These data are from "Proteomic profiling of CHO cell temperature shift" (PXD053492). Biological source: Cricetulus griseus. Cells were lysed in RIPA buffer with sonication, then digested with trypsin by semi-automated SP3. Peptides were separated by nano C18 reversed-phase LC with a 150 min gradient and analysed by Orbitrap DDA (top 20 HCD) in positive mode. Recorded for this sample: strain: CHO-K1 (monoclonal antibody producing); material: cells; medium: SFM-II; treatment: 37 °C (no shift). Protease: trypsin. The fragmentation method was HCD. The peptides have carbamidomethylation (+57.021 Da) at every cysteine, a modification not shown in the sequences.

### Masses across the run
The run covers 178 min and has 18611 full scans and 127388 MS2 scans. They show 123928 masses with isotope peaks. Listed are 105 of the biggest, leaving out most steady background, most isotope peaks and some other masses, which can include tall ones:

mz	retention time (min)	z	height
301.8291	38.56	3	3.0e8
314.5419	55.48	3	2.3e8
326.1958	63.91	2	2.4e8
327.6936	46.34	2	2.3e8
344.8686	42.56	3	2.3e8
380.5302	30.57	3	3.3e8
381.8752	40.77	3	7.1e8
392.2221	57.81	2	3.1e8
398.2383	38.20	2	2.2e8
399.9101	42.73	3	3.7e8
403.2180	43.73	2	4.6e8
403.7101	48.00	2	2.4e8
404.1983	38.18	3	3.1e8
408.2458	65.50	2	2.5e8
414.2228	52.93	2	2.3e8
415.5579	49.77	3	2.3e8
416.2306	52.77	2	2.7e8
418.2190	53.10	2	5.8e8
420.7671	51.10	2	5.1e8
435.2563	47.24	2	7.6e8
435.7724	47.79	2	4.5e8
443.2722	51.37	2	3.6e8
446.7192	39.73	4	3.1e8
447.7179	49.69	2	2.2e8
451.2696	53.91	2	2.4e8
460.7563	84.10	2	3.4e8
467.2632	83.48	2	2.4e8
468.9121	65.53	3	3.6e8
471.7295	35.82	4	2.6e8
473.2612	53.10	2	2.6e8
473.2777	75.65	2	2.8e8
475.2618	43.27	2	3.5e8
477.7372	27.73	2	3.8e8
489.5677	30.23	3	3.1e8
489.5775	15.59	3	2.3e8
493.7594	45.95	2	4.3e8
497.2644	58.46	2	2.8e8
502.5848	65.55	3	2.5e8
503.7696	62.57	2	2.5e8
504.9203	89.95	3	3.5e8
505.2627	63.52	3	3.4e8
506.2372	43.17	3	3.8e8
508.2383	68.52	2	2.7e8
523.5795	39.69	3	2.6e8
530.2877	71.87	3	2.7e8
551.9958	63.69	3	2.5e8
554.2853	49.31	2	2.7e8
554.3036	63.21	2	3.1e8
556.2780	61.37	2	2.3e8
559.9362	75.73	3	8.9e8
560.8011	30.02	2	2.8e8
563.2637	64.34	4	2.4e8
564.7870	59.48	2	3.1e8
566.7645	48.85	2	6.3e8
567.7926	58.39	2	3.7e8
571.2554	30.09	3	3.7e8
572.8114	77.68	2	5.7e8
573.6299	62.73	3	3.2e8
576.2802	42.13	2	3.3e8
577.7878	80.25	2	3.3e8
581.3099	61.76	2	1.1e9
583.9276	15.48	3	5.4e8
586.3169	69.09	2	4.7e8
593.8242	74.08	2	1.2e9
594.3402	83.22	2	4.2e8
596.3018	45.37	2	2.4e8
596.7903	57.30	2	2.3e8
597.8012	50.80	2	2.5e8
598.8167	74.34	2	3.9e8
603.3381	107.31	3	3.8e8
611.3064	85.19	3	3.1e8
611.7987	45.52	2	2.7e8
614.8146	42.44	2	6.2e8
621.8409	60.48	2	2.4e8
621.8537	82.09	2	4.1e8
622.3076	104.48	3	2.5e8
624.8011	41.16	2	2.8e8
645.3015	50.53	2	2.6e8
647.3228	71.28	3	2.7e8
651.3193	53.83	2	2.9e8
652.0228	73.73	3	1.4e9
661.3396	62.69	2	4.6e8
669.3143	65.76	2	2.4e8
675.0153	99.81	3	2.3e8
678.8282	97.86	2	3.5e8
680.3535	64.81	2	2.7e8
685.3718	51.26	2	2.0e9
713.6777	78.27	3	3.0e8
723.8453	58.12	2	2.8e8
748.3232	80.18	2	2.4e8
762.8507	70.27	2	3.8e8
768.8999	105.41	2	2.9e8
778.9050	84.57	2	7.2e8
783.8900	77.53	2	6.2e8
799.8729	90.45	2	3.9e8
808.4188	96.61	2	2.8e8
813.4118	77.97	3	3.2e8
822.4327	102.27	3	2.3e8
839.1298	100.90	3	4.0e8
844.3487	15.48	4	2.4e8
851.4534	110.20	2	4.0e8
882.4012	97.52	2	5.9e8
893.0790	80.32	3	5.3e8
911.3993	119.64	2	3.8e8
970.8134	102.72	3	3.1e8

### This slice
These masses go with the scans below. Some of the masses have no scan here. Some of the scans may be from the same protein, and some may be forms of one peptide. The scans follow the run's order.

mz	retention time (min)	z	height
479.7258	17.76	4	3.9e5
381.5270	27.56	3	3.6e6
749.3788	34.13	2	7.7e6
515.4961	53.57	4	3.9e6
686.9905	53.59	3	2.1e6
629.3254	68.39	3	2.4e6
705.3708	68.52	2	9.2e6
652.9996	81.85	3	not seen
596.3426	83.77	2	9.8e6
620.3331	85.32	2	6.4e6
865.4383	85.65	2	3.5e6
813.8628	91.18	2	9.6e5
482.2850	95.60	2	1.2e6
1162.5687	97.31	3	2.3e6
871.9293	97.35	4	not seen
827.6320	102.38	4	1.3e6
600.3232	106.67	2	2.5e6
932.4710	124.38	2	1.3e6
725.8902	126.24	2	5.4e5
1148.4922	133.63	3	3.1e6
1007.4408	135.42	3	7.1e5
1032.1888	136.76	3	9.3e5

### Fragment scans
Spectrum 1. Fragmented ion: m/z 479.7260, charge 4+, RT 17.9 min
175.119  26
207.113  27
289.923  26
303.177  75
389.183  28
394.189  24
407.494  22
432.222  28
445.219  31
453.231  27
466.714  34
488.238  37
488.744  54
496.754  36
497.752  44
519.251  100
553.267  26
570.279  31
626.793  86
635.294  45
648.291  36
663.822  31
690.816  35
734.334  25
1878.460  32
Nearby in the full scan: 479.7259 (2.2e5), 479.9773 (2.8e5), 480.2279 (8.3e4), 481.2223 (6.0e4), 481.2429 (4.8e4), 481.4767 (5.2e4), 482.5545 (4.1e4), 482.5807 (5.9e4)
Annotated peaks: y1 175.119; y2 303.177; y3 432.222; b7++ 453.231; b8-NH3++ 488.238; b8++ 496.754; y4 519.251; b9++ 570.279; y5 648.291; b11-NH3++ 690.816; b12-NH3++ 734.334
ID: KRPQEEHSFEESEQR [99%]
From: Large ribosomal subunit protein mL40 (Mrpl40, G3HEN4)

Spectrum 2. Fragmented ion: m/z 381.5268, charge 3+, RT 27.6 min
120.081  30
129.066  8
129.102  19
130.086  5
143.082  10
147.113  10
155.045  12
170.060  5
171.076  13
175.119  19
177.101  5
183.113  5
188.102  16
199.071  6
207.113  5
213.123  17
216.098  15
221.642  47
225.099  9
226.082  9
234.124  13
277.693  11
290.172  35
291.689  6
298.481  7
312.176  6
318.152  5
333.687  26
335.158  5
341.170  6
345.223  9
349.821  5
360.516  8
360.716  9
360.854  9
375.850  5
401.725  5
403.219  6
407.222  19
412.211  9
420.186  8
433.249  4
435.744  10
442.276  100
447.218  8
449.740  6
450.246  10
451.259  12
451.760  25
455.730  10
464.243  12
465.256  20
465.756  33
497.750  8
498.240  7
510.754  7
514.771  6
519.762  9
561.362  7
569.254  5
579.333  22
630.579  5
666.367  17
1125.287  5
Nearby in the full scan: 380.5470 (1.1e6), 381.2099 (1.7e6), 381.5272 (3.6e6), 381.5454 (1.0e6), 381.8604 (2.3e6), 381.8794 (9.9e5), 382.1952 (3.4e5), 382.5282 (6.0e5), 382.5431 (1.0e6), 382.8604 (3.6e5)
Annotated peaks: imm F 120.081; y1 175.119; a2 188.102; b2-NH3 199.071; b2 216.098; y4++ 221.642; int(SH) 225.099; y5++ 290.172; y6++ 333.687; y3 345.223; precursor-NH3+++ 375.850; y7++ 407.222; y4 442.276; y8-NH3++ 455.730; y8++ 464.243; y9++ 514.771; y5 579.333; y6 666.367
ID: NTNFSHPAVR [99%]
From: Small ribosomal subunit protein mS29 (Dap3, G3HC35)

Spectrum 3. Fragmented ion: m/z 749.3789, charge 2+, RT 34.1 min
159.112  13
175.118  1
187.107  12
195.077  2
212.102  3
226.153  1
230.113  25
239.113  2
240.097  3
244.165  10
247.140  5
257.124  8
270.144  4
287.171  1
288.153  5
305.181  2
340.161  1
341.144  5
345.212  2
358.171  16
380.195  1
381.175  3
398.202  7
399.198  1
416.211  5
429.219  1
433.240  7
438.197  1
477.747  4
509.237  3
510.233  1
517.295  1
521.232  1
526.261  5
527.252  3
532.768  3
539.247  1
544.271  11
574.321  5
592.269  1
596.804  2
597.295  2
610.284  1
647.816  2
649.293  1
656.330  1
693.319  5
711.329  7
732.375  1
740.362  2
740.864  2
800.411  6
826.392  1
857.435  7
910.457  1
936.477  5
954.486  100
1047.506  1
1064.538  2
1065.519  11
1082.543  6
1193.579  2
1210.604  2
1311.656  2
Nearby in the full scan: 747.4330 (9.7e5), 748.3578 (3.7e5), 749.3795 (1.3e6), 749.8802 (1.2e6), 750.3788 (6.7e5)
Annotated peaks: a2 159.112; b2 187.107; int(TQ-H2O) 212.102; y2-H2O 226.153; int(TQ) 230.113; y2 244.165; int(QQ) 257.124; b3-H2O 270.144; b3 288.153; int(TQQ-H2O) 340.161; int(GPEG) 341.144; y3 345.212; int(TQQ) 358.171; int(QPGP) 380.195; int(PGPE) 381.175; b4-H2O 398.202; b4 416.211; y9++ 429.219; int(PGPEG) 438.197; y10++ 477.747; y5 517.295; b5-H2O 526.261; y11-H2O++ 532.768; int(PGPEGT) 539.247; b5 544.271; y6 574.321; y12-H2O++ 596.804; y12-NH3++ 597.295; y13-NH3++ 647.816; y13++ 656.330; precursor-NH3++ 740.864; y8 800.411; y9 857.435; y10-H2O 936.477; y10 954.486; y11-H2O 1064.538; y11-NH3 1065.519; y11 1082.543; y12-NH3 1193.579; y12 1210.604; y13 1311.656
ID: SVTQQPGPEGTATPK [99%]
From: U6 snRNA-associated Sm-like protein LSm2 (H671_1g2778, A0A061IM03)

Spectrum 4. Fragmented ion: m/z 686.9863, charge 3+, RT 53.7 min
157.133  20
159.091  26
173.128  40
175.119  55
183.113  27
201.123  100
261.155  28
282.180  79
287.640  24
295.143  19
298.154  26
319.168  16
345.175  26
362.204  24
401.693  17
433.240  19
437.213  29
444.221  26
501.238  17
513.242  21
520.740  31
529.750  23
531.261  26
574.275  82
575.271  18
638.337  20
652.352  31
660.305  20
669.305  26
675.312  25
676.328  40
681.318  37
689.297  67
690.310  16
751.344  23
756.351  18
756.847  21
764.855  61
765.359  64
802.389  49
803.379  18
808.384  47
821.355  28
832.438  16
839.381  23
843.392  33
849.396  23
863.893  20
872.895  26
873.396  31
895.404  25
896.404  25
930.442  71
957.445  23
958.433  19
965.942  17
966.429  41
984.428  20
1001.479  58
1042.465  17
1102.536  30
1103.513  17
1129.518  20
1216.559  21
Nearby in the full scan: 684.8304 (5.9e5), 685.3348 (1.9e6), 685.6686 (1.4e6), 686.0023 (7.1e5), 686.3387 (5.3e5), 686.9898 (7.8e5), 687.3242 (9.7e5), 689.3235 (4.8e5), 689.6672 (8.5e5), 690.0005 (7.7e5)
Annotated peaks: imm W 159.091; y1 175.119; y4++ 287.640; b2-NH3 298.154; y6++ 401.693; y3 437.213; b3 444.221; y8++ 501.238; b4-H2O 513.242; b9-H2O++ 520.740; b9++ 529.750; b4 531.261; y4 574.275; precursor-NH3+++ 681.318; y5 689.297; y13-NH3++ 756.351; y13-NH3++ 13C 756.847; y13++ 764.855; y13++ 13C 765.359; y6 802.389; b14-NH3++ 803.379; y14++ 808.384; b7 843.392; y15-H2O++ 863.893; y15++ 872.895; y15++ 13C 873.396; y7 930.442; b8 957.445; y16++ 965.942; y8 1001.479; y9 1102.536; b10 1129.518; y10 1216.559
ID: KWESPSQNTAQLDHFDR [90%]
From: cAMP-dependent protein kinase catalytic subunit alpha (PRKACA, P25321)

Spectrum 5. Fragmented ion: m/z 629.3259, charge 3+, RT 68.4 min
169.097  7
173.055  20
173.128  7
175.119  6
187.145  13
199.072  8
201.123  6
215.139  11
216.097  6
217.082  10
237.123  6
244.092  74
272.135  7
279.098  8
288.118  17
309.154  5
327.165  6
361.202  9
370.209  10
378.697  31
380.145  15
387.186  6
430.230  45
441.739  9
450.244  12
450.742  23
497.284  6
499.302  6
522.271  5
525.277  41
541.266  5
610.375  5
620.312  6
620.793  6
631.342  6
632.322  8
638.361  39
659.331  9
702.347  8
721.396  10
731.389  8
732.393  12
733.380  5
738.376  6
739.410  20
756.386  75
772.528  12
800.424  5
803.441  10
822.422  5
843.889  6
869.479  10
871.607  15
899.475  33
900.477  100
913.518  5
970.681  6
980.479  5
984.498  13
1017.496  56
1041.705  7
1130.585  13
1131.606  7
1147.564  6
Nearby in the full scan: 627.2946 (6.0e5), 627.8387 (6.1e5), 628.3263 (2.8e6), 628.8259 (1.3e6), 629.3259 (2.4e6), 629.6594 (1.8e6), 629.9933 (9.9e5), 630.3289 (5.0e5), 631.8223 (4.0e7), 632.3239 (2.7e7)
Annotated peaks: int(IT-CO) 187.145; int(IT) 215.139; b2 272.135; int(YD) 279.098; int(PTQ-H2O) 309.154; int(PTQ) 327.165; b7-H2O++ 361.202; b7++ 370.209; y7++ 378.697; int(TYD) 380.145; y4 430.230; a5 497.284; b5 525.277; y5-NH3 541.266; int(PGVITY) 631.342; b6 638.361; y6 659.331; b7-H2O 721.396; y7-H2O 738.376; b7 739.410; y7 756.386; y8 869.479; y9 984.498; b9 1017.496; b10 1130.585; y10 1147.564
ID: RDPGVITYDLPTQPGEK [99%]
From: U6 snRNA-associated Sm-like protein LSm2 (H671_1g2778, A0A061IM03)
Likely co-fragmented peptide: DGALPATMVQPR, charge 2, m/z 628.33; its peaks: b2 173.055; y1 175.119; b3 244.092; y4 499.302; y6 731.389; y8 899.475

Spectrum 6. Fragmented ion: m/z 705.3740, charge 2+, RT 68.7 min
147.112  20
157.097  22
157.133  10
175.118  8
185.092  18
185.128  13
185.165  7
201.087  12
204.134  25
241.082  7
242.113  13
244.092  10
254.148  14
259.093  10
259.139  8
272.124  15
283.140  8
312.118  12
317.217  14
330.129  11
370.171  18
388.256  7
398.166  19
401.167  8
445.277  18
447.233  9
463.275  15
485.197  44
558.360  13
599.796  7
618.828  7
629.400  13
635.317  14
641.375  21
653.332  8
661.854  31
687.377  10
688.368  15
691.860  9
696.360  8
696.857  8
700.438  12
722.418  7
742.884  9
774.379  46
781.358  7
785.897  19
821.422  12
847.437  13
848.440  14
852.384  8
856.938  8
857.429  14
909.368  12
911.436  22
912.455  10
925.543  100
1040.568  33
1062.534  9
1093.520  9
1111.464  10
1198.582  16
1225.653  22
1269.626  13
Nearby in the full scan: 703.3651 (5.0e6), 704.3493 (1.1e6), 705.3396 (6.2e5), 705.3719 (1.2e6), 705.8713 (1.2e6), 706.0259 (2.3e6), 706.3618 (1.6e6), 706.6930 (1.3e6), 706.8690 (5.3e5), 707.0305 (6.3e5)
Annotated peaks: y1 147.112; a2 157.097; int(AL-CO) 157.133; b2 185.092; int(AL) 185.128; y2 204.134; b3 242.113; int(QD) 244.092; int(PGQ) 283.140; y3 317.217; b4 370.171; y4 388.256; int(PGQD) 398.166; y5 445.277; y10++ 463.275; b5 485.197; y6 558.360; y7 629.400; y14++ 661.854; precursor-H2O++ 696.360; precursor-NH3++ 696.857; y8 700.438; b9 852.384; y10 925.543; y11 1040.568; b12 1093.520; y13 1225.653
ID: SPGQDPQAALGALGK [99%]
From: U6 snRNA-associated Sm-like protein LSm2 (H671_1g2778, A0A061IM03)
Likely co-fragmented peptide: AAEEAASTLASSIHPEQCIK, charge 3, m/z 705.01; its peaks: b3 272.124; b4 401.167; y6 774.379; y7 911.436; y10 1198.582; y11 1269.626

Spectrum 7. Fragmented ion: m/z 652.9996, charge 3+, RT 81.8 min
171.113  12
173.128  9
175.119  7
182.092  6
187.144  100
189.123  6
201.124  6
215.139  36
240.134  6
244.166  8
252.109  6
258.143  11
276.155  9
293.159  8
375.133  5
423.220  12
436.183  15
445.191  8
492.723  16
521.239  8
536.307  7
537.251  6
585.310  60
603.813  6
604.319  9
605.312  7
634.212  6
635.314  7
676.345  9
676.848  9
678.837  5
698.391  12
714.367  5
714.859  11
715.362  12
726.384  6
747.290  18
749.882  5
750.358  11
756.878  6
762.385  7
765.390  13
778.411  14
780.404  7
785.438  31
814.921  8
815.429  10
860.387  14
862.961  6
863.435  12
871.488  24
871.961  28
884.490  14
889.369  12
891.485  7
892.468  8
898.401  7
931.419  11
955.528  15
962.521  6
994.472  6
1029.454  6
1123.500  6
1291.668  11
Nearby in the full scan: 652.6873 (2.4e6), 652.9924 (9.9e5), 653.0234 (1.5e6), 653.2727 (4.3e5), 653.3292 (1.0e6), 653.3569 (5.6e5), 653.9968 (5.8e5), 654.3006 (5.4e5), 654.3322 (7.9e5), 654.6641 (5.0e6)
Annotated peaks: y1 175.119; int(AVS-H2O) 240.134; int(AVS) 258.143; y5++ 293.159; y5 585.310; y6 698.391; y8 884.490; b9 889.369; y9 955.528
ID: MPSESAAQSLAVSLPNQAR [90%]
From: Pleiotropic regulator 1 (Plrg1, A0A8C2M149)
Likely co-fragmented peptide: TLIVTHSNQALNQLFEK, charge 3, m/z 652.69; its peaks: b2 215.139; y2 276.155; y3 423.220; y4 536.307; y6 778.411; y7 891.485; y11 1291.668

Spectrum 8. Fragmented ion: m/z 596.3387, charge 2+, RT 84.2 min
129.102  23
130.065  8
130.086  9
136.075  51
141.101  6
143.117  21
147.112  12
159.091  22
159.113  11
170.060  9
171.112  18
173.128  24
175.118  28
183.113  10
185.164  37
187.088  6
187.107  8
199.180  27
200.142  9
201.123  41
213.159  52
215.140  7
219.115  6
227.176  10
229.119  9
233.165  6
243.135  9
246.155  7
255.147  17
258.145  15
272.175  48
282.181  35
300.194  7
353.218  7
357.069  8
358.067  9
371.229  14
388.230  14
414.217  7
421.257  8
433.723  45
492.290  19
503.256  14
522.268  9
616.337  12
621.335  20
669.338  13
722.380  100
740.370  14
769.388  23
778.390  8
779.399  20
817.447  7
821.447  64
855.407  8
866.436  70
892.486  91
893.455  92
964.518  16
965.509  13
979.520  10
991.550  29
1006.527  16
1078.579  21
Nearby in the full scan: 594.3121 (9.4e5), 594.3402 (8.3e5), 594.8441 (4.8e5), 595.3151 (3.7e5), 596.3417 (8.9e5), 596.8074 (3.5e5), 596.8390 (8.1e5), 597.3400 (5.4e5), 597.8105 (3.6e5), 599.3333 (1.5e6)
Annotated peaks: a2 173.128; y1 175.118; b2-H2O 183.113; b2 201.123; int(SVA) 258.145; b3-H2O 282.181; b3 300.194; b4-H2O 353.218; b4 371.229; y3 421.257; y4 492.290; y5 621.335; y6 722.380; y7 821.447; y8 892.486; y9 991.550; y10 1078.579
ID: LSVAVTEAFVR [99%]
From: U6 snRNA-associated Sm-like protein LSm2 (H671_1g2778, A0A061IM03)

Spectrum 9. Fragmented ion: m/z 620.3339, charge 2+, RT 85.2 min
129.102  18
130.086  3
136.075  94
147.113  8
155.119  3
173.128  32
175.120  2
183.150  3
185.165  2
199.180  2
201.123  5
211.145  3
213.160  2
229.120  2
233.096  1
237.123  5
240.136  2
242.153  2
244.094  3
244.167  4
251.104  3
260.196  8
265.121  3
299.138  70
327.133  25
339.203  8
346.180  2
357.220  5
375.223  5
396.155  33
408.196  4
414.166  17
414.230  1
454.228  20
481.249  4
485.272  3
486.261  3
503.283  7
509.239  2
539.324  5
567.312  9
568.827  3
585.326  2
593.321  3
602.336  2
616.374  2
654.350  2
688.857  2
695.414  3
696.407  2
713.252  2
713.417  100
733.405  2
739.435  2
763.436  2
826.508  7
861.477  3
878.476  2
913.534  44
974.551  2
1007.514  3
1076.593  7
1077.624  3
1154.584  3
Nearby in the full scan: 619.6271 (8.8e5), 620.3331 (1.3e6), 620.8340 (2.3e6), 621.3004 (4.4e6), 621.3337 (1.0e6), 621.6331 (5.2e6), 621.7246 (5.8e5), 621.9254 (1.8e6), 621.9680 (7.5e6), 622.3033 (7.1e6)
Annotated peaks: y1-H2O 129.102; y1-NH3 130.086; imm Y 136.075; y1 147.113; int(SI-CO) 173.128; int(IP-CO) 183.150; int(SI) 201.123; int(IP) 211.145; int(DL) 229.120; int(QD) 244.094; int(YS) 251.104; y2 260.196; a2 299.138; b2 327.133; int(PLQ) 339.203; y3 375.223; b3-H2O 396.155; b3 414.166; int(PLQD) 454.228; y4-H2O 485.272; y4-NH3 486.261; y4 503.283; b4-H2O 509.239; int(PLQDL) 567.312; y6-H2O 695.414; y6 713.417; y7 826.508; y8 913.534; y9 1076.593
ID: YYSIPLQDLK [99%]
From: Small ribosomal subunit protein mS29 (Dap3, G3HC35)

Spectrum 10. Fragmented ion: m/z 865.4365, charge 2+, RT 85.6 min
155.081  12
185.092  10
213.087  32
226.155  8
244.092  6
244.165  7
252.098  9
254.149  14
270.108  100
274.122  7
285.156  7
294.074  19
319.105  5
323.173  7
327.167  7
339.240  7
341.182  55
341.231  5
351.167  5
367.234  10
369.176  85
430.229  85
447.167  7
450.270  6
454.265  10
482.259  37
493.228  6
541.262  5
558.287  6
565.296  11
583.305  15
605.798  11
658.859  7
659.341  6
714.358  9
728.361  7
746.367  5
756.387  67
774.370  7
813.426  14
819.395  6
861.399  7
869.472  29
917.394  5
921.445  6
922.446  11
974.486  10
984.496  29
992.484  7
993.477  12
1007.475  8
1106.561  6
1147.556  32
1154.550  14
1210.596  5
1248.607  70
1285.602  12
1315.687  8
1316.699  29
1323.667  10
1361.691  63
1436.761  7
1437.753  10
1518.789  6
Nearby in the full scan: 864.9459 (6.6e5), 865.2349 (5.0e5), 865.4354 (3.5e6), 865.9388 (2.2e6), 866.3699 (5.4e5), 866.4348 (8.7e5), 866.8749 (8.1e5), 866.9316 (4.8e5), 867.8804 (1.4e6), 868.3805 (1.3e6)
Against scan 5, the neutral mass is about 156.10 Da lighter. Shared peaks include scan 5's y4, y6, y7, y8, y9 and y10. Shifted by that mass: that scan's b5 to 369.176 (b4 here), b6 to 482.259 (b5 here), b7 to 583.305 (b6 here), b9 to 861.399 (b8 here), b10 to 974.486 (b9 here).
Annotated peaks: int(PG) 155.081; a2 185.092; b2 213.087; b3-H2O 252.098; int(PGV) 254.149; b3 270.108; int(PTQ) 327.167; a4 341.182; b4-H2O 351.167; int(PGVI) 367.234; b4 369.176; y4 430.229; a5 454.265; b5 482.259; int(ITYD) 493.228; y5-NH3 541.262; y5 558.287; b6-H2O 565.296; b6 583.305; y6 659.341; b7-H2O 728.361; b7 746.367; y7 756.387; b8 861.399; y8 869.472; b9 974.486; y9 984.496; y10 1147.556; y11 1248.607; y12 1361.691
ID: DPGVITYDLPTQPGEK [99%]
From: U6 snRNA-associated Sm-like protein LSm2 (H671_1g2778, A0A061IM03)

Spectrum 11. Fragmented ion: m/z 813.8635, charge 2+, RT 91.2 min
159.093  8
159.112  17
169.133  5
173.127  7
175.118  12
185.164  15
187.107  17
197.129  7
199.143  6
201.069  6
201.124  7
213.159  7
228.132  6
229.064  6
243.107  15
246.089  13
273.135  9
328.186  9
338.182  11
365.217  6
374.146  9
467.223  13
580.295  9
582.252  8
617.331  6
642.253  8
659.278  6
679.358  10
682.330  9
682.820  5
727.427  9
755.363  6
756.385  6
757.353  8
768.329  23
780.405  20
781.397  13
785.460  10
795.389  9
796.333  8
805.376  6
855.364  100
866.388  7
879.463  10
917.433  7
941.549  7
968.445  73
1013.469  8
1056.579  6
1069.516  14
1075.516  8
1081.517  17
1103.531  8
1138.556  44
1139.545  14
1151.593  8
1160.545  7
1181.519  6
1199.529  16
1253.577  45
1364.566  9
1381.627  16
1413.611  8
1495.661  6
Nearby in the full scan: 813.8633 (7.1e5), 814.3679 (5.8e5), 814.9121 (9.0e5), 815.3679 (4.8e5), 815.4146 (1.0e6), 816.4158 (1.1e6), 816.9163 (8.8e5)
Annotated peaks: imm W 159.093; int(IS-CO) 173.127; y1 175.118; int(IS) 201.124; b2-NH3 229.064; int(NQ) 243.107; b2 246.089; y2 338.182; b3 374.146; y3 467.223; y4 582.252; b6-NH3 642.253; b6 659.278; y5 768.329; y6 855.364; y7 968.445; y8 1081.517; y9 1138.556; y10 1253.577; y11 1381.627; y12 1495.661
ID: MNQDGLISWDEYR [99%]
From: Calumenin (I79_003123, G3GZ90)

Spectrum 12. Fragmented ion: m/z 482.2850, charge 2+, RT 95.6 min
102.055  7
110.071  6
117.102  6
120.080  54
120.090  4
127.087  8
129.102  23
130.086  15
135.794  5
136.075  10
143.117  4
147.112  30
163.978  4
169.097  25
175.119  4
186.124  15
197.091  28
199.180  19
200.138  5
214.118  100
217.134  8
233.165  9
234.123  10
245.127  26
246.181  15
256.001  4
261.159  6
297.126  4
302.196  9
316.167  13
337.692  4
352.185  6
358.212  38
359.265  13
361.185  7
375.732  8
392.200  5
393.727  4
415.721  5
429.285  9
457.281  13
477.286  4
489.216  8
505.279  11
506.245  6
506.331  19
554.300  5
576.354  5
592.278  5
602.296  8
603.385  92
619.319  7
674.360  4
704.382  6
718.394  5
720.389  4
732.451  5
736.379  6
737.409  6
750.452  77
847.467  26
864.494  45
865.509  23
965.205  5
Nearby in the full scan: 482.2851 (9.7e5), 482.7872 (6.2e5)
Annotated peaks: imm F 120.080; y1-H2O 129.102; y1-NH3 130.086; y1 147.112; a2 186.124; b2-NH3 197.091; b2 214.118; int(FP-CO) 217.134; int(FL-CO) 233.165; int(FP) 245.127; y2 246.181; int(FL) 261.159; y5++ 302.196; int(PFL) 358.212; y3 359.265; b3 361.185; y6++ 375.732; int(PFLV) 457.281; int(FPFL) 505.279; y4 506.331; y5 603.385; b6 718.394; y6 750.452; y7-NH3 847.467; y7 864.494
ID: VNFPFLVK [99%]
From: cAMP-dependent protein kinase catalytic subunit alpha (PRKACA, P25321)

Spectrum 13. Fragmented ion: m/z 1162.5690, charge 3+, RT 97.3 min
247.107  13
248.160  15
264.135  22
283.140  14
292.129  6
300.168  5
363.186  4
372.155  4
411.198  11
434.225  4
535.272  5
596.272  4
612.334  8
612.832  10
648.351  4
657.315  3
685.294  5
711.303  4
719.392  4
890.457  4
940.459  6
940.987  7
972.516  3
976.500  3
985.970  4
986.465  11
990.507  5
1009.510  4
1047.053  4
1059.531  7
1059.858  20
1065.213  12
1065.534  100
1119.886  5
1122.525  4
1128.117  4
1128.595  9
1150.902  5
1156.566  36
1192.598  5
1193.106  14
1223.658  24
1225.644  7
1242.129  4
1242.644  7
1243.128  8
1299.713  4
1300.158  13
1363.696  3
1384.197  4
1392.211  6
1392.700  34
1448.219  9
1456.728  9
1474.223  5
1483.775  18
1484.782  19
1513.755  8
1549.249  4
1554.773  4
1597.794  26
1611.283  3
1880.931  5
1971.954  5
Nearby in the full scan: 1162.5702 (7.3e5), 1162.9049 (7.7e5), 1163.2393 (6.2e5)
Annotated peaks: -
ID: unassigned

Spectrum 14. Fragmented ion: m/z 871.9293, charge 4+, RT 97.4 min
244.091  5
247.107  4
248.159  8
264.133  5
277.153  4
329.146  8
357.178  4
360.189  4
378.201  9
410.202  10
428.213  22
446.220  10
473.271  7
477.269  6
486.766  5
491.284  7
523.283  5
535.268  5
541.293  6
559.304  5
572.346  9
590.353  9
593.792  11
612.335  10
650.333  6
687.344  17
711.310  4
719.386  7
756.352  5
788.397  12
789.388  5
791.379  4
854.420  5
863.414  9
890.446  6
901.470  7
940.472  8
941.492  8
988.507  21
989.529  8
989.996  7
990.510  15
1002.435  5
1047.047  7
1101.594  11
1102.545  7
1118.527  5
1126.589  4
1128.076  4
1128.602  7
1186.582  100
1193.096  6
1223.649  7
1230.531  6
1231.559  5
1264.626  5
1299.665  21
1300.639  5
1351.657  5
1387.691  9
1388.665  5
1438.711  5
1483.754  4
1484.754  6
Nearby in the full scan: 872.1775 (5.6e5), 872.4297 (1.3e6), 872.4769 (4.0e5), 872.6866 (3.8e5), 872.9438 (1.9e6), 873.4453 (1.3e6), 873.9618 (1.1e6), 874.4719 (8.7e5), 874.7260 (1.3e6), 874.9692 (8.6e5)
Annotated peaks: y2 248.159; a2 264.133; y10++ 486.766; y5 535.268; y13++ 612.335; y7 719.386; y19++ 940.472; y20++ 989.996; b9 1002.435; y12 1126.589; y22++ 1128.076; y13 1223.649; b11 1230.531; y25++ 1299.665; y15 1483.754; y15 13C 1484.754
ID: QYPANQGQDVEYLVTGTHPYPPGPGVALTADTK [90%]
From: Pleiotropic regulator 1 (Plrg1, A0A8C2M149)

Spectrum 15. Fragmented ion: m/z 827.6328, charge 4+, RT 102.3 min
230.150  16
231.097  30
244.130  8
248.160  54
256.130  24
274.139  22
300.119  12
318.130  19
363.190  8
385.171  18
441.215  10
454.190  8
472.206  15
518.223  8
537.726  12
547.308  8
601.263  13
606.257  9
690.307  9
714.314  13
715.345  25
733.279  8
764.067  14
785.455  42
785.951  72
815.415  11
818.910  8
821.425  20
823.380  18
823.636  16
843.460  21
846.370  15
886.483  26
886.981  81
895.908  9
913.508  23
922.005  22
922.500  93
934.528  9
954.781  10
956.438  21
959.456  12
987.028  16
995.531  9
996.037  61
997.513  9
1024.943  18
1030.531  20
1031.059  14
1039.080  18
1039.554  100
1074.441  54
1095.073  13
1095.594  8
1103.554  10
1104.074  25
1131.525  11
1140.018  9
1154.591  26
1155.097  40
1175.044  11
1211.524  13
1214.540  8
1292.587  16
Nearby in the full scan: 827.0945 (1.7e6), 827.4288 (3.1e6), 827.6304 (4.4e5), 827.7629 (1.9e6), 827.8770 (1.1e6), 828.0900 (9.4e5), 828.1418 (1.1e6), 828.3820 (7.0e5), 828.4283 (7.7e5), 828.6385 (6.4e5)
Annotated peaks: y3 441.215; y8++ 537.726; y9++ 606.257; b7 733.279; precursor-NH3++++ 823.380; precursor-NH3++++ 13C 823.636; b8 846.370; y14++ 895.908; y24+++ 954.781; b25+++ 956.438; b9 959.456; y16++ 1024.943; y8 1074.441; b11 1131.525; y19++ 1175.044; y9 1211.524
ID: MADKDGDLIATKEEFTAFLHPEEYDYMK [90%]
From: Calumenin (I79_003123, G3GZ90)

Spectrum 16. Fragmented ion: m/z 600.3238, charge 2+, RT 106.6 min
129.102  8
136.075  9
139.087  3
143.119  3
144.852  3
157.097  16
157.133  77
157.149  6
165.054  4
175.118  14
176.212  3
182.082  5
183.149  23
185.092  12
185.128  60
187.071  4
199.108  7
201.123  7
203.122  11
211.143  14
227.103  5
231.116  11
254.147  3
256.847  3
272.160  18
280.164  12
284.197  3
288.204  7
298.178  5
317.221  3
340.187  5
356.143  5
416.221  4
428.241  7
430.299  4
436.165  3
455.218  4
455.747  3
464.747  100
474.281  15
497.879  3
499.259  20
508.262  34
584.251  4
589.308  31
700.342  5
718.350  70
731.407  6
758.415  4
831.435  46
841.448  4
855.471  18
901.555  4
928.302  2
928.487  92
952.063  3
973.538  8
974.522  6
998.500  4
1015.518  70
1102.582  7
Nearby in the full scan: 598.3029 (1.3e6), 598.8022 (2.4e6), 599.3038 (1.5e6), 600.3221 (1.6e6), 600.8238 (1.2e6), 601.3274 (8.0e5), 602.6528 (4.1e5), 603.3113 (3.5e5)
Annotated peaks: int(SP-CO) 157.097; a2 157.133; y1 175.118; int(PL-CO) 183.149; int(SP) 185.092; b2 185.128; int(LS) 201.123; int(PL) 211.143; b3-H2O 254.147; b3 272.160; int(LSP-H2O) 280.164; y2 288.204; int(LSP) 298.178; int(PLE) 340.187; y6++ 416.221; y7++ 464.747; y3 474.281; y8-H2O++ 499.259; y8++ 508.262; y4 589.308; y5-H2O 700.342; y5 718.350; y6 831.435; y7 928.487; y8-NH3 998.500; y8 1015.518
ID: ALSPLEDWLR [99%]
From: U6 snRNA-associated Sm-like protein LSm2 (H671_1g2778, A0A061IM03)

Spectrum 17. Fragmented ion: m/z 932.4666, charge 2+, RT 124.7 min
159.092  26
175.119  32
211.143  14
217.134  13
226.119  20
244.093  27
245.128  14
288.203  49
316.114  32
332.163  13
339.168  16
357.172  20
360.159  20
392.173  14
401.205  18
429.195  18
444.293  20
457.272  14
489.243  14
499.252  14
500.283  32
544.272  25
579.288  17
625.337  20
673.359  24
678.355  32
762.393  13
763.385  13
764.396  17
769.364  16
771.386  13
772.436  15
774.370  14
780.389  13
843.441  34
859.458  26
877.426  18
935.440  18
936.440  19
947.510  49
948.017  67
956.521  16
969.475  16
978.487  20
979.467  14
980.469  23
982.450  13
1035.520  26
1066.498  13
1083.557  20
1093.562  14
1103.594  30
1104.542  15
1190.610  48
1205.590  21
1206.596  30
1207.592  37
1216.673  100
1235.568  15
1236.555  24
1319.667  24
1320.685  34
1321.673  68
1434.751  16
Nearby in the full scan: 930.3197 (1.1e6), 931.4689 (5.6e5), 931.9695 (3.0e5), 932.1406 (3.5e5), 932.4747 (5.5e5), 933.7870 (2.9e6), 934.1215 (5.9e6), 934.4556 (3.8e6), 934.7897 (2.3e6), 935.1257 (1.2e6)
Annotated peaks: y1 175.119; y2 288.203; b3 316.114; int(IMS) 332.163; a4 401.205; b4 429.195; y4 500.283; y8 843.441; y9 956.521; y10 1103.594; y11 1190.610; b11 1205.590; b11 13C 1206.596; b11 13C2 1207.592; y12 1321.673; y13 1434.751
ID: EADIIMSFIGQSAPDIR picked at isotope +1 [99%]
From: LOW QUALITY PROTEIN: uncharacterized protein LOC113837550 (LOC113837550, A0A9J7K240)

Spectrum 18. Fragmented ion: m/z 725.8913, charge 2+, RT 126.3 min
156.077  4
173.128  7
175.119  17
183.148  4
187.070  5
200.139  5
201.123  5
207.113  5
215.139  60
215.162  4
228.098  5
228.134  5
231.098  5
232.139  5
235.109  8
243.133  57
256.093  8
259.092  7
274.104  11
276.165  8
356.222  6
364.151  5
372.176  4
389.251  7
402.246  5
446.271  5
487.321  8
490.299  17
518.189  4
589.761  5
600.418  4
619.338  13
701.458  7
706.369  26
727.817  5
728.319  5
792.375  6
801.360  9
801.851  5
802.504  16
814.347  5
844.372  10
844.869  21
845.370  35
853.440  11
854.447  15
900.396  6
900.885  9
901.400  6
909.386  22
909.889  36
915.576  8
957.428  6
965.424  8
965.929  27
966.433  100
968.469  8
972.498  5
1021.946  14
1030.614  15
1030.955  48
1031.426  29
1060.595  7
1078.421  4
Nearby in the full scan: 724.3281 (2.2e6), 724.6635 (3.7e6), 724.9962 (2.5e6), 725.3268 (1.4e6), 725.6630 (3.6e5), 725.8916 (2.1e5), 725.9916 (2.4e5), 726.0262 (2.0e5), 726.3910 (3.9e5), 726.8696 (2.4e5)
Annotated peaks: b3-H2O 256.093; b3 274.104; y4 487.321; b5-H2O 518.189; y5 600.418; y6 701.458; y7 802.504; y8 915.576; y9 1030.614
ID: DGTFDLTTILQVK [90%]
From: LOW QUALITY PROTEIN: uncharacterized protein LOC113837550 (LOC113837550, A0A9J7K240)

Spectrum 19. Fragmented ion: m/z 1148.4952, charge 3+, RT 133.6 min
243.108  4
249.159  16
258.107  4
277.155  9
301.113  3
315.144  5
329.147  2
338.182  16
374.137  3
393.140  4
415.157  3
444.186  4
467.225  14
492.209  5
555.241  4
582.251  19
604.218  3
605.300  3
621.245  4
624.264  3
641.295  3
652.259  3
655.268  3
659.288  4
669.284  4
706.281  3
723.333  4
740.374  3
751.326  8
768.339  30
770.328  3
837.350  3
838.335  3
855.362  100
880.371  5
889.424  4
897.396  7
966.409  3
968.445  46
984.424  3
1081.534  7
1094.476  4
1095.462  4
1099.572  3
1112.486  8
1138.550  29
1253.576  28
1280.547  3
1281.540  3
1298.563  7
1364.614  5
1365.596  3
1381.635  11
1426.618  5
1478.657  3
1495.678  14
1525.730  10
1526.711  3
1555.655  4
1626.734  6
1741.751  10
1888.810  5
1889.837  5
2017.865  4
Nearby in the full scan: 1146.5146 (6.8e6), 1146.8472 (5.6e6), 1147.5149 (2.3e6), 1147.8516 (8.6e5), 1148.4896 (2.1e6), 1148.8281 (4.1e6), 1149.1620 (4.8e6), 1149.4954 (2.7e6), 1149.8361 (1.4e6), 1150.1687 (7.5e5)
Against scan 11, the neutral mass is about 1816.75 Da heavier. Recurring here: scan 11's y5, y6, y7, y8, y9, y10, y11 and y12.
Annotated peaks: int(NQ) 243.108; a2 249.159; int(QE) 258.107; b2 277.155; int(QDG) 301.113; int(QW) 315.144; int(DNV) 329.147; y2 338.182; int(YDN) 393.140; int(NQDG) 415.157; int(WQE) 444.186; y3 467.225; int(YDNV) 492.209; b4 555.241; y4 582.251; a5 641.295; b5-NH3 652.259; b5 669.284; b6-NH3 751.326; y5 768.339; y6-H2O 837.350; y6-NH3 838.335; y6 855.362; b7-NH3 880.371; b7 897.396; b8-H2O 966.409; y7 968.445; b8 984.424; y8 1081.534; b9-H2O 1094.476; b9-NH3 1095.462; b9 1112.486; y9 1138.550; y10 1253.576; b10-H2O 1280.547; b10-NH3 1281.540; b10 1298.563; y11-NH3 1364.614; y11 1381.635; b11 1426.618; y12-NH3 1478.657; y12 1495.678; b12 1555.655; y13 1626.734; y14 1741.751; y15 1888.810; y16 2017.865
ID: YIYDNVESQWQEFDMNQDGLISWDEYR [99%]
From: Calumenin (I79_003123, G3GZ90)

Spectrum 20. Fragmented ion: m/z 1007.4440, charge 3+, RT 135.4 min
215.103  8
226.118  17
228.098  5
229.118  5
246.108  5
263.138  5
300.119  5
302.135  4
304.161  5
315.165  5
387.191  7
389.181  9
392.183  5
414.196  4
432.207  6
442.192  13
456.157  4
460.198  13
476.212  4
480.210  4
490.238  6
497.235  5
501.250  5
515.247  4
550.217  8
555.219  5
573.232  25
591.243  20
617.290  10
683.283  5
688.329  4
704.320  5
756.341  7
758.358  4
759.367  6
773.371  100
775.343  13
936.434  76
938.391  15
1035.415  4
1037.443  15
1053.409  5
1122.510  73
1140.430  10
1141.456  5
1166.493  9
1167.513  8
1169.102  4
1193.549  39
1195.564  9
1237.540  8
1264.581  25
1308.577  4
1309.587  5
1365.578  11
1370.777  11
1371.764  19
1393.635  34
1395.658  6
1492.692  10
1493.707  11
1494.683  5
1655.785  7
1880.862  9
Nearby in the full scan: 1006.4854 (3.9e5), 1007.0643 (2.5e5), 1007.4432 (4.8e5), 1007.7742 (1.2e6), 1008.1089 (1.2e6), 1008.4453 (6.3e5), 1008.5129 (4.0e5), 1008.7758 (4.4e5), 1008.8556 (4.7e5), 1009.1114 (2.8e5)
Annotated peaks: b2 215.103; int(PQ) 226.118; int(SGT-H2O) 228.098; int(VE) 229.118; int(SGT) 246.108; int(YV) 263.138; int(PDS) 300.119; b3 302.135; y2 304.161; y5++ 387.191; int(PQY) 389.181; int(YVE) 392.183; a5 432.207; b5-H2O 442.192; b5 460.198; int(YSPQ) 476.212; y3 490.238; int(PDSYS) 550.217; b6-H2O 573.232; b6 591.243; int(PQYVE) 617.290; int(PQYVEA) 688.329; y5-NH3 756.341; y5 773.371; y6 936.434; b10-H2O 1035.415; b10 1053.409; y7 1122.510; b11 1140.430; y8 1193.549; y9 1264.581; b13 1365.578; y10 1393.635; y11 1492.692; y11 13C 1493.707; y12 1655.785; y14 1880.862
ID: DVSGTMPDSYSPQYVEAAWYPWWER [99%]
From: U6 snRNA-associated Sm-like protein LSm2 (H671_1g2778, A0A061IM03)

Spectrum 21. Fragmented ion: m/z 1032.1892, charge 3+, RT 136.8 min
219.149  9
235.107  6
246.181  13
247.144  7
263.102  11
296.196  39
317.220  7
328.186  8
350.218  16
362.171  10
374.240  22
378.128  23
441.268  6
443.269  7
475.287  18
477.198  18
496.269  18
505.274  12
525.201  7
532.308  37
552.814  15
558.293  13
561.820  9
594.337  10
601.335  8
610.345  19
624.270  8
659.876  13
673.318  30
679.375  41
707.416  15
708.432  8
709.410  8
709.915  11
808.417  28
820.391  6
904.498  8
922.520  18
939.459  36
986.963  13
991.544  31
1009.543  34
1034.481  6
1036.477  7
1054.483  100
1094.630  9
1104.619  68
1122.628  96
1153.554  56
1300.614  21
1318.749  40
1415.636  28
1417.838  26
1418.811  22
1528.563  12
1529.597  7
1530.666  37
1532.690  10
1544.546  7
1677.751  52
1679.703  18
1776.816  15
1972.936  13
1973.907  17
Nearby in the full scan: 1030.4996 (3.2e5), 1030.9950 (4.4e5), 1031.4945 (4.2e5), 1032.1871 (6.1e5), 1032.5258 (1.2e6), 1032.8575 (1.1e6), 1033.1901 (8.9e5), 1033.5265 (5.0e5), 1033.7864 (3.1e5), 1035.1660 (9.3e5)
Annotated peaks: int(VF-CO) 219.149; int(FD-CO) 235.107; y2 246.181; int(VF) 247.144; int(FD) 263.102; int(PVV) 296.196; y3 317.220; b3 350.218; int(VFD) 362.171; y4 374.240; int(FDD) 378.128; y5 475.287; int(VFDD) 477.198; b9-H2O++ 496.269; b9++ 505.274; y6 532.308; b10-H2O++ 552.814; int(PVVFD) 558.293; b10++ 561.820; b5 594.337; b11-H2O++ 601.335; b11++ 610.345; b12++ 659.876; int(PVVFDD) 673.318; y7 679.375; b6 707.416; b13++ 709.410; b13++ 13C 709.915; y8 808.417; b8-H2O 904.498; b8 922.520; y9 939.459; y18++ 986.963; b9-H2O 991.544; b9 1009.543; y10-H2O 1036.477; y10 1054.483; a10 1094.630; b10-H2O 1104.619; b10 1122.628; y11 1153.554; y12 1300.614; b12 1318.749; y13 1415.636; b13 1417.838; y14 1530.666; y15 1677.751; y16 1776.816; y18 1972.936
ID: VIHPFLSQSLPVVFDDFVDMEFGTGAVK [99%]
From: U6 snRNA-associated Sm-like protein LSm2 (H671_1g2778, A0A061IM03)

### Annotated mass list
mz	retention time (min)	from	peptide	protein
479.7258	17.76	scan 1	KRPQEEHSFEESEQR	Mrpl40
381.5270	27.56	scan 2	NTNFSHPAVR	Dap3
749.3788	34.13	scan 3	SVTQQPGPEGTATPK	U6 snRNA-associated Sm-like protein LSm2 (A0A061IM03)
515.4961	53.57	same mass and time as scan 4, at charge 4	KWESPSQNTAQLDHFDR	PRKACA
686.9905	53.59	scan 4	KWESPSQNTAQLDHFDR	PRKACA
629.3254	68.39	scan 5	RDPGVITYDLPTQPGEK	U6 snRNA-associated Sm-like protein LSm2 (A0A061IM03)
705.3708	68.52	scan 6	SPGQDPQAALGALGK	U6 snRNA-associated Sm-like protein LSm2 (A0A061IM03)
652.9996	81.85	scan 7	MPSESAAQSLAVSLPNQAR	Plrg1
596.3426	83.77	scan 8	LSVAVTEAFVR	U6 snRNA-associated Sm-like protein LSm2 (A0A061IM03)
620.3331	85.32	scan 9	YYSIPLQDLK	Dap3
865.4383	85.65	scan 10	DPGVITYDLPTQPGEK	U6 snRNA-associated Sm-like protein LSm2 (A0A061IM03)
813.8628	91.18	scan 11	MNQDGLISWDEYR	Calumenin (G3GZ90)
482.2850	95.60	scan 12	VNFPFLVK	PRKACA
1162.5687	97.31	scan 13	unknown	-
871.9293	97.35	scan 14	QYPANQGQDVEYLVTGTHPYPPGPGVALTADTK	Plrg1
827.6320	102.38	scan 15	MADKDGDLIATKEEFTAFLHPEEYDYMK	Calumenin (G3GZ90)
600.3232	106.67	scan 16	ALSPLEDWLR	U6 snRNA-associated Sm-like protein LSm2 (A0A061IM03)
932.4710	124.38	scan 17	EADIIMSFIGQSAPDIR picked at isotope +1	LOW QUALITY PROTEIN: uncharacterized protein LOC113837550 (A0A9J7K240)
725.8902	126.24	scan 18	DGTFDLTTILQVK	LOW QUALITY PROTEIN: uncharacterized protein LOC113837550 (A0A9J7K240)
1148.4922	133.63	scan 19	YIYDNVESQWQEFDMNQDGLISWDEYR	Calumenin (G3GZ90)
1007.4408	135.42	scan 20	DVSGTMPDSYSPQYVEAAWYPWWER	U6 snRNA-associated Sm-like protein LSm2 (A0A061IM03)
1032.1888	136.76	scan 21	VIHPFLSQSLPVVFDDFVDMEFGTGAVK	U6 snRNA-associated Sm-like protein LSm2 (A0A061IM03)

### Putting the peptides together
- Scans 2 and 9: 2 peptides of Small ribosomal subunit protein mS29 (Dap3, G3HC35). These scans cover residues 60-69 and 107-116 of its 391 residues.
- Scans 3, 5, 6, 8, 10, 16, 20 and 21: 8 peptides of U6 snRNA-associated Sm-like protein LSm2 (H671_1g2778, A0A061IM03). These scans cover residues 347-371, 439-453, 497-513, 515-539, 675-685 and 788-815 of its 2389 residues.
- Scans 4 and 12: 2 peptides of cAMP-dependent protein kinase catalytic subunit alpha (PRKACA, P25321). These scans cover residues 30-46 and 99-106 of its 351 residues.
- Scans 7 and 14: 2 peptides of Pleiotropic regulator 1 (Plrg1, A0A8C2M149). These scans cover residues 95-127 and 131-149 of its 528 residues.
- Scans 11, 15 and 19: 3 peptides of Calumenin (I79_003123, G3GZ90). These scans cover residues 552-578 and 610-637 of its 763 residues.
- Scans 17 and 18: 2 peptides of LOW QUALITY PROTEIN: uncharacterized protein LOC113837550 (LOC113837550, A0A9J7K240). These scans cover residues 142-154 and 489-505 of its 1312 residues.